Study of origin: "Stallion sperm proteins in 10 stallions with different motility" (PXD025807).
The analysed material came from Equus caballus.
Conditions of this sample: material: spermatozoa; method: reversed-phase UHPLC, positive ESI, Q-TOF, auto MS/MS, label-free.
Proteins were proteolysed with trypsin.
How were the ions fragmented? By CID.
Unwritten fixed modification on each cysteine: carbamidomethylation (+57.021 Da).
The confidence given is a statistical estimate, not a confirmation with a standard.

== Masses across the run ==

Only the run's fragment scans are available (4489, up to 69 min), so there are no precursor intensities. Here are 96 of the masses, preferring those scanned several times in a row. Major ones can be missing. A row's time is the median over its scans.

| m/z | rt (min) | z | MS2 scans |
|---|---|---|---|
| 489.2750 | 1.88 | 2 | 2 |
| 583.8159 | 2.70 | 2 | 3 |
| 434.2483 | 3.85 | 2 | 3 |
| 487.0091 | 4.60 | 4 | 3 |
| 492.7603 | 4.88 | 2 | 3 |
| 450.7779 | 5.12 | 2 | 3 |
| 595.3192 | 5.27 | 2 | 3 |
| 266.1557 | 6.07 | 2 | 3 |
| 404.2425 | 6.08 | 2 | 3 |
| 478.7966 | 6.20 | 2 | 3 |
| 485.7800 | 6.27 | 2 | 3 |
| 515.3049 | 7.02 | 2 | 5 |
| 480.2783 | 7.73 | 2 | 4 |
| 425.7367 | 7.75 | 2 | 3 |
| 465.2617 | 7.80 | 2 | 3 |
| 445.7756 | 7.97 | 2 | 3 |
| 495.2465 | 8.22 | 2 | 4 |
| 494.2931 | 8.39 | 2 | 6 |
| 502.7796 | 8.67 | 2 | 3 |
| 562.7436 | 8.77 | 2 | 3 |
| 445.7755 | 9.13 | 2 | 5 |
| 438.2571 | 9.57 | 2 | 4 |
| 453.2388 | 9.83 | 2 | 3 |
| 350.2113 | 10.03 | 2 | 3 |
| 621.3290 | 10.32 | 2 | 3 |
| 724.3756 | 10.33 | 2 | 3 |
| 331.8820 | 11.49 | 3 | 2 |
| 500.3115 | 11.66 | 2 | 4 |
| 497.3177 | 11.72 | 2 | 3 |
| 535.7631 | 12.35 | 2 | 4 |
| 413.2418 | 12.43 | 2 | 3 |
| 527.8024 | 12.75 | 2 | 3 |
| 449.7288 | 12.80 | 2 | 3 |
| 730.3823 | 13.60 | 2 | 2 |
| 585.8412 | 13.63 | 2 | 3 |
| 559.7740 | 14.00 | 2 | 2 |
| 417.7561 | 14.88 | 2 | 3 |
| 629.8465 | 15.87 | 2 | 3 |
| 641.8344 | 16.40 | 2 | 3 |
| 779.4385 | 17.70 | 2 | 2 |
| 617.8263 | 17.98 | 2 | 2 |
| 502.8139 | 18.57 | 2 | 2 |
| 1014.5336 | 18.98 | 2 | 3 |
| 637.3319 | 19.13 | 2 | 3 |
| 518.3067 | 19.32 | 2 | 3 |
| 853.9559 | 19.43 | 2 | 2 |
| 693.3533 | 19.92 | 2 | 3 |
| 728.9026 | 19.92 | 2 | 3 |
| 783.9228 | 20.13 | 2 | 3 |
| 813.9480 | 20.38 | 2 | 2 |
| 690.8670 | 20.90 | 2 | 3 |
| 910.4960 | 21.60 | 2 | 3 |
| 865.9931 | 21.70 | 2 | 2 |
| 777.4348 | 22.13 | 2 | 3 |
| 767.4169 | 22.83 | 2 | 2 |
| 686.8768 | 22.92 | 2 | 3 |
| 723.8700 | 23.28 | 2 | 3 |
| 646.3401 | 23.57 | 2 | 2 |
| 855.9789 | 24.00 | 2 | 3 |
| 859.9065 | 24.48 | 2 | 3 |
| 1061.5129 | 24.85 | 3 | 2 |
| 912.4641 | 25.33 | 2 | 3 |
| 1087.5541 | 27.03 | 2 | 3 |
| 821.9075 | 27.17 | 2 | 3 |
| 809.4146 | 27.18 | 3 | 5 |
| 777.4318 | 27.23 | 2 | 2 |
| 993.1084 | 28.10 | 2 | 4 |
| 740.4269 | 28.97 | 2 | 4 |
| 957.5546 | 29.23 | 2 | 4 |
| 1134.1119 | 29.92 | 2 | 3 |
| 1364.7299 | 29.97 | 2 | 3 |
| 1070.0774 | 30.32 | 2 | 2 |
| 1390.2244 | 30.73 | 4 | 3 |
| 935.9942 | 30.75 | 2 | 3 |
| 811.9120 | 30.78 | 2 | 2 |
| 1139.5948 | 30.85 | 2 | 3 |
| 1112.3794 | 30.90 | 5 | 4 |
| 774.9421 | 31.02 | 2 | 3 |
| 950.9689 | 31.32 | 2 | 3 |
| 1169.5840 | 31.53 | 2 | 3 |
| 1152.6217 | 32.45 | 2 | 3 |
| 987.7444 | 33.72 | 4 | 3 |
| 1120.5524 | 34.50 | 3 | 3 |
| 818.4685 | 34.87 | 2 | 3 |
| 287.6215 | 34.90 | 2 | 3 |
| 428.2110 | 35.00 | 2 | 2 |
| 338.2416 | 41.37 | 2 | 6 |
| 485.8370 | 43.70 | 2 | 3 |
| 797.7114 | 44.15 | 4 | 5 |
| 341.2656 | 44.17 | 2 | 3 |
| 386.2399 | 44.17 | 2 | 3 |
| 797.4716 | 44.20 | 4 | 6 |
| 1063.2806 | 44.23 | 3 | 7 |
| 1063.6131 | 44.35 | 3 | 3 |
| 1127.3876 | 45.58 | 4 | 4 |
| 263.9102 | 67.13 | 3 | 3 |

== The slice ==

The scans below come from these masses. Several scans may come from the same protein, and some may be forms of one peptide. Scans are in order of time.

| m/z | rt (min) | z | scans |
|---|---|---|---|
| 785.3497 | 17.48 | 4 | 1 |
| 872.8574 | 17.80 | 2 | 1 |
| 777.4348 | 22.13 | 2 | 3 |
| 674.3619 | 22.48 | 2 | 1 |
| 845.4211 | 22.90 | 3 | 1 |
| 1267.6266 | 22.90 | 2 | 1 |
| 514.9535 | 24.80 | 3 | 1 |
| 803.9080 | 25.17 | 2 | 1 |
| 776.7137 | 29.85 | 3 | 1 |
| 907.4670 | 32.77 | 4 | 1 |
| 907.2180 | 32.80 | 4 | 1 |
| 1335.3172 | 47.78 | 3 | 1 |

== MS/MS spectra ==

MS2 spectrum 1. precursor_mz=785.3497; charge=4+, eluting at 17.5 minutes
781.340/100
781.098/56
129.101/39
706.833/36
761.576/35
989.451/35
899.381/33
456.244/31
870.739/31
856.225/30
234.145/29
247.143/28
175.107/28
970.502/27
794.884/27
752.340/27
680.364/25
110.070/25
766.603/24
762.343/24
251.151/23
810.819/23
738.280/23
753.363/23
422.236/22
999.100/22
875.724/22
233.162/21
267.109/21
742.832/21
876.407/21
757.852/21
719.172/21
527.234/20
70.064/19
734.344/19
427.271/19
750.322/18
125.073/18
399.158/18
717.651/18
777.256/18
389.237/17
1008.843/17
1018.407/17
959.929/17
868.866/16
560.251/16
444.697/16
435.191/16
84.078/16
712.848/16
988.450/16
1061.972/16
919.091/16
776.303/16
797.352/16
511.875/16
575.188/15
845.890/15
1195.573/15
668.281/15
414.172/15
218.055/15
Likeliest peptide: GDHGFHVHEFGDNTQGCTTAGAHFNPLSK - probable
Identified fragments: y2 234.145, y9 970.502, y15²⁺ 794.884, y18²⁺ 959.929, y19²⁺ 988.450, y20²⁺ 1061.972, y24³⁺ 875.724, y27³⁺ 989.451, b7 750.322, b12²⁺ 668.281, y1-H2O 129.101, b8-H2O²⁺ 435.191, precursor-NH3⁴⁺ 781.098, imm(P) 70.064, imm(H) 110.070

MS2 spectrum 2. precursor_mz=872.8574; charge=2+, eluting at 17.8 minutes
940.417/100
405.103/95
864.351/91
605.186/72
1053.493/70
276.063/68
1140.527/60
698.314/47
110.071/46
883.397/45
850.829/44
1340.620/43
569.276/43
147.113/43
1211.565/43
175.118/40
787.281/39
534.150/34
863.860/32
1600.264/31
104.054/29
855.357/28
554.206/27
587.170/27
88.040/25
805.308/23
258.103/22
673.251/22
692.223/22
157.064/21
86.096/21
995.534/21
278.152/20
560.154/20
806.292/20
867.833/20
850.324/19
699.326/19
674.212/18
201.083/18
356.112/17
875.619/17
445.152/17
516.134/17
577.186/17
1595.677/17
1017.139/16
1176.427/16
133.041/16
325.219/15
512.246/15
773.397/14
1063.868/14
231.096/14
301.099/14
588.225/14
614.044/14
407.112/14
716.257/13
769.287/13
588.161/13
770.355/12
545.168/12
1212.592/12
Likeliest peptide: CDEEASIGNAEGSFMK - secure
Identified fragments: y1 147.113, y2 278.152, y4 512.246, y5 569.276, y6 698.314, y8 883.397, y9 940.417, y10 1053.493, y11 1140.527, y12 1211.565, y13 1340.620, b2 276.063, b3 405.103, b4 534.150, b5 605.186, b6 692.223, b7 805.308, b11 1176.427, b4-H2O 516.134, b5-H2O 587.170, b6-H2O 674.212, b7-H2O 787.281, a1 133.041, precursor-H2O²⁺ 863.860, precursor-NH3²⁺ 864.351, int DEEA 445.152, imm(L/I) 86.096, imm(D) 88.040, imm(M) 104.054

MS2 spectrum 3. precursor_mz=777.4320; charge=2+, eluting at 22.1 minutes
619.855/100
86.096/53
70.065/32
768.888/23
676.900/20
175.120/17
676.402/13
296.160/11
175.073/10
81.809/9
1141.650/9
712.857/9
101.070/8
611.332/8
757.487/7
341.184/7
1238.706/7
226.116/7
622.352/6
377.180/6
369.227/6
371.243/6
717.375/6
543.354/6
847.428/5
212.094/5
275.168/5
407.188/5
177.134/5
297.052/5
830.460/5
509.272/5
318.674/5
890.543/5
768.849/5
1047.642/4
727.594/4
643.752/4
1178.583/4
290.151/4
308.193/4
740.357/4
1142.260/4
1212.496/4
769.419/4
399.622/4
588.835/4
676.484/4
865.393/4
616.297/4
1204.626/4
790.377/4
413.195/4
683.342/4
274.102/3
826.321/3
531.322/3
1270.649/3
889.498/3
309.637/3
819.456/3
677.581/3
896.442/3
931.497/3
Likeliest peptide: SDLPPLTLEGIKDR - secure
Identified fragments: y1 175.120, y2 290.151, y4 531.322, y6 717.375, y7 830.460, y8 931.497, y10 1141.650, y11 1238.706, y11²⁺ 619.855, y12²⁺ 676.402, b4 413.195, y11-NH3²⁺ 611.332, b8-H2O 819.456, a2 175.073, int LPP 308.193, imm(P) 70.065, imm(L/I) 86.096, y12²⁺ iso1 676.900

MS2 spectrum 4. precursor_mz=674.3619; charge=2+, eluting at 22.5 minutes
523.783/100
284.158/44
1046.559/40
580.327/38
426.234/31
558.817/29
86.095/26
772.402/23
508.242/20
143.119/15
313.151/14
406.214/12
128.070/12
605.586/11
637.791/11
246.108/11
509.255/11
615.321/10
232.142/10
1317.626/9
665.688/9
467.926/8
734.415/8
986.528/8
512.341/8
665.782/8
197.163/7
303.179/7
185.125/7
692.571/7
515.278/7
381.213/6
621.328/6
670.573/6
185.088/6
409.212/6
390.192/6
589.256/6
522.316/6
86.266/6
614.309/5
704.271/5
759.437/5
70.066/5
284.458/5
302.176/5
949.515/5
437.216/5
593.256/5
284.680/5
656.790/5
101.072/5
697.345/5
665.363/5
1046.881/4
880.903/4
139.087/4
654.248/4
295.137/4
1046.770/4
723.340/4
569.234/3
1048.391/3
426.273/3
Likeliest peptide: STLPSQLIFEGR - secure
Identified fragments: y2 232.142, y4 508.242, y5 621.328, y6 734.415, y8 949.515, y9 1046.559, y9²⁺ 523.783, y10²⁺ 580.327, b3 302.176, b6 614.309, y9-NH3²⁺ 515.278, b3-H2O 284.158, b4-H2O 381.213, precursor-H2O²⁺ 665.363, int PSQ-H2O 295.137, int PSQ 313.151, int LPSQ 426.234, imm(P) 70.066, imm(L/I) 86.095

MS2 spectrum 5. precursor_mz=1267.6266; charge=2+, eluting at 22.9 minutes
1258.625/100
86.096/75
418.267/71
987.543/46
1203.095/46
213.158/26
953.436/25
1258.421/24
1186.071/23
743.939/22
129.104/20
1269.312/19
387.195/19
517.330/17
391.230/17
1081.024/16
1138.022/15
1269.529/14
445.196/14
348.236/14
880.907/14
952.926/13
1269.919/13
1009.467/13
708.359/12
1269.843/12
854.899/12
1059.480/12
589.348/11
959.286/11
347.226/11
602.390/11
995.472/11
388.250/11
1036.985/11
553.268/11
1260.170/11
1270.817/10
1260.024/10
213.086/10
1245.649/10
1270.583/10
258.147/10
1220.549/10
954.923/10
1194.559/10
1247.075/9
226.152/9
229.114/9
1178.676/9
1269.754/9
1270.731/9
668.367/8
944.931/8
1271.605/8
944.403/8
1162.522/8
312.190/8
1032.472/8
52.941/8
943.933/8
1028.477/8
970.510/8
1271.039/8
Likeliest peptide: ETRPLAFQCDTLDNNEIVASIK - probable
Identified fragments: y3 347.226, y4 418.267, y5 517.330, y9 987.543, y21²⁺ 1203.095, b3 387.195, b6 668.367, b16²⁺ 952.926, b17²⁺ 1009.467, b20²⁺ 1138.022, b21²⁺ 1194.559, y9-NH3 970.510, b2-H2O 213.086, b16-H2O²⁺ 943.933, b16-NH3²⁺ 944.403, b21-NH3²⁺ 1186.071, precursor-H2O²⁺ 1258.625, int IV 213.158, int LD 229.114, imm(L/I) 86.096, b16²⁺ iso1 953.436

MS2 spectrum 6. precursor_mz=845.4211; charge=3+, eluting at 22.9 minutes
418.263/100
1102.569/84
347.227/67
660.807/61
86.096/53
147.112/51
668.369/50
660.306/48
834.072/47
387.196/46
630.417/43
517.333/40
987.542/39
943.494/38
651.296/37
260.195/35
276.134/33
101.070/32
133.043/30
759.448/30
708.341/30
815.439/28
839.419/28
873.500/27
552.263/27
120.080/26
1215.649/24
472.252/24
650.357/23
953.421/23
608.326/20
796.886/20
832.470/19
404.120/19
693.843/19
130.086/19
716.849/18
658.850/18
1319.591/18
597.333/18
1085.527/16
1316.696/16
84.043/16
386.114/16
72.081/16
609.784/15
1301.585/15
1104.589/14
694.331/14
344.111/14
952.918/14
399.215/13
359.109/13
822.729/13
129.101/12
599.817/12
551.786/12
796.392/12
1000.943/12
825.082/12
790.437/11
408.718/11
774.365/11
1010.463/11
The same neutral mass as scan 5, at another charge and at about the same time. Shared peaks include that scan's b3, b6, b16²⁺, y3, y4, y5 and y9.
Likeliest peptide: ETRPLAFQCDTLDNNEIVASIK - secure
Identified fragments: y1 147.112, y2 260.195, y3 347.227, y4 418.263, y5 517.333, y6 630.417, y7 759.448, y8 873.500, y9 987.542, y10 1102.569, y10²⁺ 551.786, y11 1215.649, y11²⁺ 608.326, y12 1316.696, y12²⁺ 658.850, y14²⁺ 796.392, b3 387.196, b5 597.333, b6 668.369, b7 815.439, b8 943.494, b8²⁺ 472.252, b9²⁺ 552.263, b10²⁺ 609.784, b11 1319.591, b11²⁺ 660.306, b12²⁺ 716.849, b13²⁺ 774.365, b16²⁺ 952.918, y1-H2O 129.101, y1-NH3 130.086, y11-NH3²⁺ 599.817, b6-H2O 650.357, b7-H2O²⁺ 399.215, b9-H2O 1085.527, b11-H2O 1301.585, b11-H2O²⁺ 651.296, b12-NH3²⁺ 708.341, b17-NH3²⁺ 1000.943, precursor-H2O³⁺ 839.419, int FQ 276.134, int QCD 404.120, imm(V) 72.081, imm(E-H2O) 84.043, imm(L/I) 86.096, imm(Q) 101.070, imm(F) 120.080, imm(C(cam)) 133.043, b11²⁺ iso1 660.807, y14²⁺ iso1 796.886, b16²⁺ iso1 953.421

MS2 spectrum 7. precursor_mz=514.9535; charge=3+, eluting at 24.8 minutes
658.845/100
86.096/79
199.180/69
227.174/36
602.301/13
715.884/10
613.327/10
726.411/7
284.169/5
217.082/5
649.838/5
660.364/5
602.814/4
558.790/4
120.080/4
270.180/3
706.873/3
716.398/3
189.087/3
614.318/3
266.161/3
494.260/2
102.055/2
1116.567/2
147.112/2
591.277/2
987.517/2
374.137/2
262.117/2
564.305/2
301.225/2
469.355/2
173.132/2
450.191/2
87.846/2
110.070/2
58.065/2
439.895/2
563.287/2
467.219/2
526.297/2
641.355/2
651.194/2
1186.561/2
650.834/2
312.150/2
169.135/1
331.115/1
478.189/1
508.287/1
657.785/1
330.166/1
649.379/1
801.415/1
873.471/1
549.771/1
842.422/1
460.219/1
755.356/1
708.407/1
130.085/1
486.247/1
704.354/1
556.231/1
Likeliest peptide: LILSENFLSELHK - secure
Identified fragments: y1 147.112, y2 284.169, y4 526.297, y5 613.327, y6 726.411, y7 873.471, y8 987.517, y8²⁺ 494.260, y9 1116.567, y9²⁺ 558.790, y10²⁺ 602.301, y11²⁺ 658.845, b2 227.174, y1-NH3 130.085, y2-H2O 266.161, y4-H2O 508.287, y6-H2O 708.407, y10-NH3 1186.561, y11-H2O²⁺ 649.838, y12-NH3²⁺ 706.873, a2 199.180, int SE-CO 189.087, int SE 217.082, int NF 262.117, int LSE 330.166, int SENF 478.189, imm(L/I) 86.096, imm(E) 102.055, imm(H) 110.070, imm(F) 120.080

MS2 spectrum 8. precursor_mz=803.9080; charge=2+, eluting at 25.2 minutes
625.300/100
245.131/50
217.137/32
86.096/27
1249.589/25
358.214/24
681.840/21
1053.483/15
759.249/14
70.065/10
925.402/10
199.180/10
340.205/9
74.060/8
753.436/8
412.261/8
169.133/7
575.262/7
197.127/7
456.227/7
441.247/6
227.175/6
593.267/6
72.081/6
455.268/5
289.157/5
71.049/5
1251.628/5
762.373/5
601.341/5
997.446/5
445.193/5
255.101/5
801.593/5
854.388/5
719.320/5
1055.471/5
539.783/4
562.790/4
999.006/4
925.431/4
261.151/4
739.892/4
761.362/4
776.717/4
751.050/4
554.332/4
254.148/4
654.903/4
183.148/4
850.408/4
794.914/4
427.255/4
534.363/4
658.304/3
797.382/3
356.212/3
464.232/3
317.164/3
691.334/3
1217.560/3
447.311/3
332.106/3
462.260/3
Likeliest peptide: MILPVGAANFSEAMR - secure
Identified fragments: y5 593.267, y7 854.388, y8 925.431, y10 1053.483, y12 1249.589, y12²⁺ 625.300, y13²⁺ 681.840, b2 245.131, b3 358.214, b4 455.268, b5 554.332, b8 753.436, y5-H2O 575.262, b3-H2O 340.205, a2 217.137, precursor-H2O²⁺ 794.914, int PV-CO 169.133, int PV 197.127, int IL-CO 199.180, int IL 227.175, int PVG 254.148, imm(P) 70.065, imm(V) 72.081, imm(L/I) 86.096

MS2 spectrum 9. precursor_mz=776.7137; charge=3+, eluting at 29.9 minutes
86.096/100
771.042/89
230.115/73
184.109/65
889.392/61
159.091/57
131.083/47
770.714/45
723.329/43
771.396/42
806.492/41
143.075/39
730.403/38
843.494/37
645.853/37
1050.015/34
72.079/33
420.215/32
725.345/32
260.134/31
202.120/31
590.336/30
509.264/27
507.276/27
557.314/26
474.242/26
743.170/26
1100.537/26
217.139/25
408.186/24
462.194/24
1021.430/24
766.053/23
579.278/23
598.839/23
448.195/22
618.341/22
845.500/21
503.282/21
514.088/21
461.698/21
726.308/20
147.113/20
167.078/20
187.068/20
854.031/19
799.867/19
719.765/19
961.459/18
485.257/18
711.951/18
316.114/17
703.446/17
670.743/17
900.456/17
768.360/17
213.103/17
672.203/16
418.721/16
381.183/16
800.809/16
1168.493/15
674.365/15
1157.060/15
Likeliest peptide: QTPSDHICVFNWLLNDLQK - probable
Identified fragments: y1 147.113, y4 503.282, y6 730.403, y7 843.494, y10²⁺ 645.853, y14²⁺ 900.456, y17²⁺ 1050.015, y18²⁺ 1100.537, b2 230.115, b13²⁺ 799.867, b7-H2O²⁺ 381.183, b8-NH3²⁺ 461.698, b9-NH3 1021.430, b10-NH3 1168.493, a2 202.120, precursor-H2O³⁺ 770.714, precursor-NH3³⁺ 771.042, int FNW 448.195, imm(V) 72.079, imm(L/I) 86.096, imm(W) 159.091

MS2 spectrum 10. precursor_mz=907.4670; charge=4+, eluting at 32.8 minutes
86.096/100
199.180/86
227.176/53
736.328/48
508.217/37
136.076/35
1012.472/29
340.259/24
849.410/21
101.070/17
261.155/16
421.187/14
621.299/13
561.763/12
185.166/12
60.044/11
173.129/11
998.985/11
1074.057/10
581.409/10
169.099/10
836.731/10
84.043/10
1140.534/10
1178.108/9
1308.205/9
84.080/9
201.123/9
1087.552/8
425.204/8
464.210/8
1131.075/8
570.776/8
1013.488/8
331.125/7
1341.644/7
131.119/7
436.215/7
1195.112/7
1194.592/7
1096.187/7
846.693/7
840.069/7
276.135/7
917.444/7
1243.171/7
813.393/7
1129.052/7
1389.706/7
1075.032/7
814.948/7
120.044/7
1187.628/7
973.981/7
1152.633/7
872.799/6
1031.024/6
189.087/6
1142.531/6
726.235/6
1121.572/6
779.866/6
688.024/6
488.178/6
Likeliest peptide: LILSEN[Deamidated]FLSELHKDSFEGLLSLQYLDLSCNK - uncertain / LILSENFLSELHKDSFEGLLSLQYLDLSCNK with an M+1 precursor - outside chance
Identified fragments for the leading candidate: y2 261.155, y3 421.187, y4 508.217, y5 621.299, y6 736.328, y7 849.410, y7²⁺ 425.204, y8 1012.472, y9 1140.534, y9²⁺ 570.776, b2 227.176, b3 340.259, b18²⁺ 1031.024, b19²⁺ 1087.552, b21²⁺ 1187.628, b23²⁺ 1308.205, b24²⁺ 1389.706, y9-H2O²⁺ 561.763, a2 199.180, int LS-CO 173.129, int LS 201.123, imm(S) 60.044, imm(E-H2O) 84.043, imm(K-NH3) 84.080, imm(L/I) 86.096, imm(Q) 101.070, imm(Y) 136.076

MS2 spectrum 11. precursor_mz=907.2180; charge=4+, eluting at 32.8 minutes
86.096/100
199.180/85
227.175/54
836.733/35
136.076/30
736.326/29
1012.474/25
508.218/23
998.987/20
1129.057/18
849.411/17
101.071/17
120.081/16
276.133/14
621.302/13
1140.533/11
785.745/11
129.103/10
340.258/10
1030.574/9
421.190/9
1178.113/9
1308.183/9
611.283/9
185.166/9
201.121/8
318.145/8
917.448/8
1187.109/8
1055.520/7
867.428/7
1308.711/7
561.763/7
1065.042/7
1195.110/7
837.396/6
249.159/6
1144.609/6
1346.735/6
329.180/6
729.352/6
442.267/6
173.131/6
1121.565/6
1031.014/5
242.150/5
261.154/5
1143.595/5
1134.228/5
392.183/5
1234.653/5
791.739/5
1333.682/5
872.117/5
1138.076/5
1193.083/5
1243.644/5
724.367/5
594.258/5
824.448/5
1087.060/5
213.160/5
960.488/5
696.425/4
Likeliest peptide: LILSENFLSELHKDSFEGLLSLQYLDLSCNK - probable
Identified fragments: y2 261.154, y3 421.190, y4 508.218, y5 621.302, y6 736.326, y7 849.411, y8 1012.474, y9 1140.533, b2 227.175, b3 340.258, b19²⁺ 1087.060, b20²⁺ 1143.595, b21²⁺ 1187.109, b21³⁺ 791.739, b22²⁺ 1243.644, b23³⁺ 872.117, y1-H2O 129.103, y9-H2O²⁺ 561.763, b21-H2O²⁺ 1178.113, b22-H2O²⁺ 1234.653, a2 199.180, int LS 201.121, int LQ 242.150, int SLQ 329.180, int YLD 392.183, int LSLQ 442.267, imm(L/I) 86.096, imm(Q) 101.071, imm(F) 120.081, imm(Y) 136.076

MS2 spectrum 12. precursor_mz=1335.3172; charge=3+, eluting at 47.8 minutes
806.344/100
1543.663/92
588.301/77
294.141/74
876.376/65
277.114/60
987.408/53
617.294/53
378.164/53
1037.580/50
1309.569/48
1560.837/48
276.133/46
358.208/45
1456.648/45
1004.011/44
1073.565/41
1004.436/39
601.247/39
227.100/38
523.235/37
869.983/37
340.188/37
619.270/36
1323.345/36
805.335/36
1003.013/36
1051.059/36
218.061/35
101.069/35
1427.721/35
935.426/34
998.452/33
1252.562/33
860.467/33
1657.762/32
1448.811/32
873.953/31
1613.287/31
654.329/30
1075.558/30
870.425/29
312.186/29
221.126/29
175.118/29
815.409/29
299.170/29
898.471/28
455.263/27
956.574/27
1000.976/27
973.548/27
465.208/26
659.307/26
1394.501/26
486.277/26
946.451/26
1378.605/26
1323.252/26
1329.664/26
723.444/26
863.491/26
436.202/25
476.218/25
Likeliest peptide: TFEPLPFLQFINLGCNLLTELSFGTFQAWHGMQF - probable
Identified fragments: y2 294.141, y5 619.270, y6 805.335, y7 876.376, y8 1004.436, y10 1252.562, y11 1309.569, y12 1456.648, y13 1543.663, b3 378.164, b5 588.301, b9 1073.565, b13 1560.837, y2-H2O 276.133, y2-NH3 277.114, y8-NH3 987.408, y16-NH3²⁺ 935.426, a2 221.126, precursor-NH3³⁺ 1329.664, int LPF 358.208, int PLPF 455.263, int QAWH 523.235, imm(Q) 101.069

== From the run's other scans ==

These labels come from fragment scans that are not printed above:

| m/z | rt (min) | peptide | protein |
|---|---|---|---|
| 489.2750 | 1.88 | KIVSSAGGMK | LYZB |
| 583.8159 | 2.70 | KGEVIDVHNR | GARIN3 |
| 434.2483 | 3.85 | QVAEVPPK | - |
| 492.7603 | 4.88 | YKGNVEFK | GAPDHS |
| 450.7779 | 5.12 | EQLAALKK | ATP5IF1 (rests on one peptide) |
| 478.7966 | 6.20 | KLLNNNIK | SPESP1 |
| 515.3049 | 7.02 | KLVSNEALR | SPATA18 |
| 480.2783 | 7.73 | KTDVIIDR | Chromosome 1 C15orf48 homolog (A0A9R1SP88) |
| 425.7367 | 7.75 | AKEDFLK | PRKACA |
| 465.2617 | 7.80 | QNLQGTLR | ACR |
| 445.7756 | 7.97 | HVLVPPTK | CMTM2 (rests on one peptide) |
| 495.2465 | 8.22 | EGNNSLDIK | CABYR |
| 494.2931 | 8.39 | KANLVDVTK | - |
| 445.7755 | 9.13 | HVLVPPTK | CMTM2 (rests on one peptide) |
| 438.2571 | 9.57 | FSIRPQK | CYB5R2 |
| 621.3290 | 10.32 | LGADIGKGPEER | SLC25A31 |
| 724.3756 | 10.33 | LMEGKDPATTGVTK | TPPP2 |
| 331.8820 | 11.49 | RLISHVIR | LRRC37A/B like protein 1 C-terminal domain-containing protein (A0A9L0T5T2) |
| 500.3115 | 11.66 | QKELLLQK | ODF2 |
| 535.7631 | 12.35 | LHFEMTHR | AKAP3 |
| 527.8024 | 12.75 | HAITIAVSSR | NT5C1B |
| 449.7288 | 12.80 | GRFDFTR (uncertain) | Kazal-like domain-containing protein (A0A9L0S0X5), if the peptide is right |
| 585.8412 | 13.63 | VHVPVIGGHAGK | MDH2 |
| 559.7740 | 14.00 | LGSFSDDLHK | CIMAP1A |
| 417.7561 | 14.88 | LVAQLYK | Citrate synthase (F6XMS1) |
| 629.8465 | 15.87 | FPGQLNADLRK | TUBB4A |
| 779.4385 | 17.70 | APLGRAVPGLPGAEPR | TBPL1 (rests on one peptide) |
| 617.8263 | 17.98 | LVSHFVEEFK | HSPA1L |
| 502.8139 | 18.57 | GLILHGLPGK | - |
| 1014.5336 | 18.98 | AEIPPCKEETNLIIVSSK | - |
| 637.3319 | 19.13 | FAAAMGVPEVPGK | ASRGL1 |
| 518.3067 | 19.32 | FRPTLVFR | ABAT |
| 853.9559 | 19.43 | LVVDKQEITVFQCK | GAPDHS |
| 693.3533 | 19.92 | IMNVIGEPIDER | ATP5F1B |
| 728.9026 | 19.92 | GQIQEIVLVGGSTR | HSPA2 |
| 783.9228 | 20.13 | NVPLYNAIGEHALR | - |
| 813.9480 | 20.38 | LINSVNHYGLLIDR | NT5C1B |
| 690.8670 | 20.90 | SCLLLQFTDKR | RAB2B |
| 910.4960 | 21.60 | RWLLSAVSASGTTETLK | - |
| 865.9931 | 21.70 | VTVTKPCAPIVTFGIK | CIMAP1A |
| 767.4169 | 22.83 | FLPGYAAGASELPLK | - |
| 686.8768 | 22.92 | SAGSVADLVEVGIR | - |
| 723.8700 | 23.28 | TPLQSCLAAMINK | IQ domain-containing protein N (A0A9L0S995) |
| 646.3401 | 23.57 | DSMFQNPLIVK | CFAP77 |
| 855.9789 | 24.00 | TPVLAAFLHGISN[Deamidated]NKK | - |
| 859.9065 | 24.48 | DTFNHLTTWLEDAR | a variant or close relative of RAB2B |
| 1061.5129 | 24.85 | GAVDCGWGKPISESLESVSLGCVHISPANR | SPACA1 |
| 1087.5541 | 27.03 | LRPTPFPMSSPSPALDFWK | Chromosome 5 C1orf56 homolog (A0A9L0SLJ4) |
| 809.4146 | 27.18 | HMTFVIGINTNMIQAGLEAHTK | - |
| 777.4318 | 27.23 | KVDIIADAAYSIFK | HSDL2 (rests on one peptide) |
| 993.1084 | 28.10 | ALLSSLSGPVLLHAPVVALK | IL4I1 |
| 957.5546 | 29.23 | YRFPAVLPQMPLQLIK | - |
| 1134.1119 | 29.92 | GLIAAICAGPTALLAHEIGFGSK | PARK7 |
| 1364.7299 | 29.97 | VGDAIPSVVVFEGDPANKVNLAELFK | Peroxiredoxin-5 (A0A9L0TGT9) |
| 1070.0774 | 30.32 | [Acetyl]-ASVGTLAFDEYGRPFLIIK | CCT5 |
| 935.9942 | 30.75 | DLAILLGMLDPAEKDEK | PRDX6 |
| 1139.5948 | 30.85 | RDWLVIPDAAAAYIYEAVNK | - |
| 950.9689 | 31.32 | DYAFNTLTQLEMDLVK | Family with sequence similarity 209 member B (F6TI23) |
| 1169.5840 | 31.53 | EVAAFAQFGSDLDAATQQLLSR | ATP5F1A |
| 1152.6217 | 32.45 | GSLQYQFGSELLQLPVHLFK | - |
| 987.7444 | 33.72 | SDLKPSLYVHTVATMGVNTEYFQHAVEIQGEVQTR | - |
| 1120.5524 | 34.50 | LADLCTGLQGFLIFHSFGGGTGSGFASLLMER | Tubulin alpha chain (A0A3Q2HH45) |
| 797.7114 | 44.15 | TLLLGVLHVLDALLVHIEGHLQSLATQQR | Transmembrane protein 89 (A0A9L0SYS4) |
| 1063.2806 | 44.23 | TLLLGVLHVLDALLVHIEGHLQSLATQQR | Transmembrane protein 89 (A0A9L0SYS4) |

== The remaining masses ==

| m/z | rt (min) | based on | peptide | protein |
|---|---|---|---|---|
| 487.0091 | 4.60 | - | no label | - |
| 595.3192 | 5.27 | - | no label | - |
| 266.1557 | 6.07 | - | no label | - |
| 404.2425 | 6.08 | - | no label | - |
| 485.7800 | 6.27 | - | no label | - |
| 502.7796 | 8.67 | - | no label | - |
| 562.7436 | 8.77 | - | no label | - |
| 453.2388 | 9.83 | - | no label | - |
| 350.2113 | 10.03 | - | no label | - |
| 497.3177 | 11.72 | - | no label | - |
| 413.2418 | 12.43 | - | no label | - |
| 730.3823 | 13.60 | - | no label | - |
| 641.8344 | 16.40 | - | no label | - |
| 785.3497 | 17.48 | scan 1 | GDHGFHVHEFGDNTQGCTTAGAHFNPLSK | SOD1 |
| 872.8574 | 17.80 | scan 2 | CDEEASIGNAEGSFMK | LRRC37A/B like protein 1 C-terminal domain-containing protein (A0A9L0T5T2) |
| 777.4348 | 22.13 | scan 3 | SDLPPLTLEGIKDR | NDUFAB1 |
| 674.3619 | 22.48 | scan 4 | STLPSQLIFEGR | ZAN |
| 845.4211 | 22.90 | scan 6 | ETRPLAFQCDTLDNNEIVASIK | SPACA1 |
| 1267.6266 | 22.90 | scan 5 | ETRPLAFQCDTLDNNEIVASIK | SPACA1 |
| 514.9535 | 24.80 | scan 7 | LILSENFLSELHK | LRRC37A/B like protein 1 C-terminal domain-containing protein (A0A9L0T5T2) |
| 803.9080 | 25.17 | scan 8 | MILPVGAANFSEAMR | ENO1 |
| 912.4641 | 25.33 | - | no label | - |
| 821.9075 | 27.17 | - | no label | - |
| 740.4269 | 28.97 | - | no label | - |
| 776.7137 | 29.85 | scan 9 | QTPSDHICVFNWLLNDLQK | AKAP4 |
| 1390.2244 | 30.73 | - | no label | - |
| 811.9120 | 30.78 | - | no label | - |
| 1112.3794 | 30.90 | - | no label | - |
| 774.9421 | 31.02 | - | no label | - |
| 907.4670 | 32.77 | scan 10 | LILSEN[Deamidated]FLSELHKDSFEGLLSLQYLDLSCNK (uncertain) | LRRC37A/B like protein 1 C-terminal domain-containing protein (A0A9L0T5T2), if the peptide is right |
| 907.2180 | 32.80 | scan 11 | LILSENFLSELHKDSFEGLLSLQYLDLSCNK | LRRC37A/B like protein 1 C-terminal domain-containing protein (A0A9L0T5T2) |
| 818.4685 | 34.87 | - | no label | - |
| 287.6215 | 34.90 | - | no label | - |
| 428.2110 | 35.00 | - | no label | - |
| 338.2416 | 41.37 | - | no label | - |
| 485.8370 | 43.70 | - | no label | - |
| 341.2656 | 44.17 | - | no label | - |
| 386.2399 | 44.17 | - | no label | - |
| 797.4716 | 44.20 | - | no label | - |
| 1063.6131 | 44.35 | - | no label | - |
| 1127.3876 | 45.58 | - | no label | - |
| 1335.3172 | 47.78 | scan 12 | TFEPLPFLQFINLGCNLLTELSFGTFQAWHGMQF | LRRC37A/B like protein 1 C-terminal domain-containing protein (A0A9L0T5T2) |
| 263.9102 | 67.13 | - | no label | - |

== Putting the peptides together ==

- Scans 2, 7, 11 and 12: 4 peptides of LRRC37A/B like protein 1 C-terminal domain-containing protein (LOC100063851, A0A9L0T5T2). These scans cover residues 1146-1176, 1184-1217 and 1309-1324 of its 2060 residues. Scan 10 may belong here too.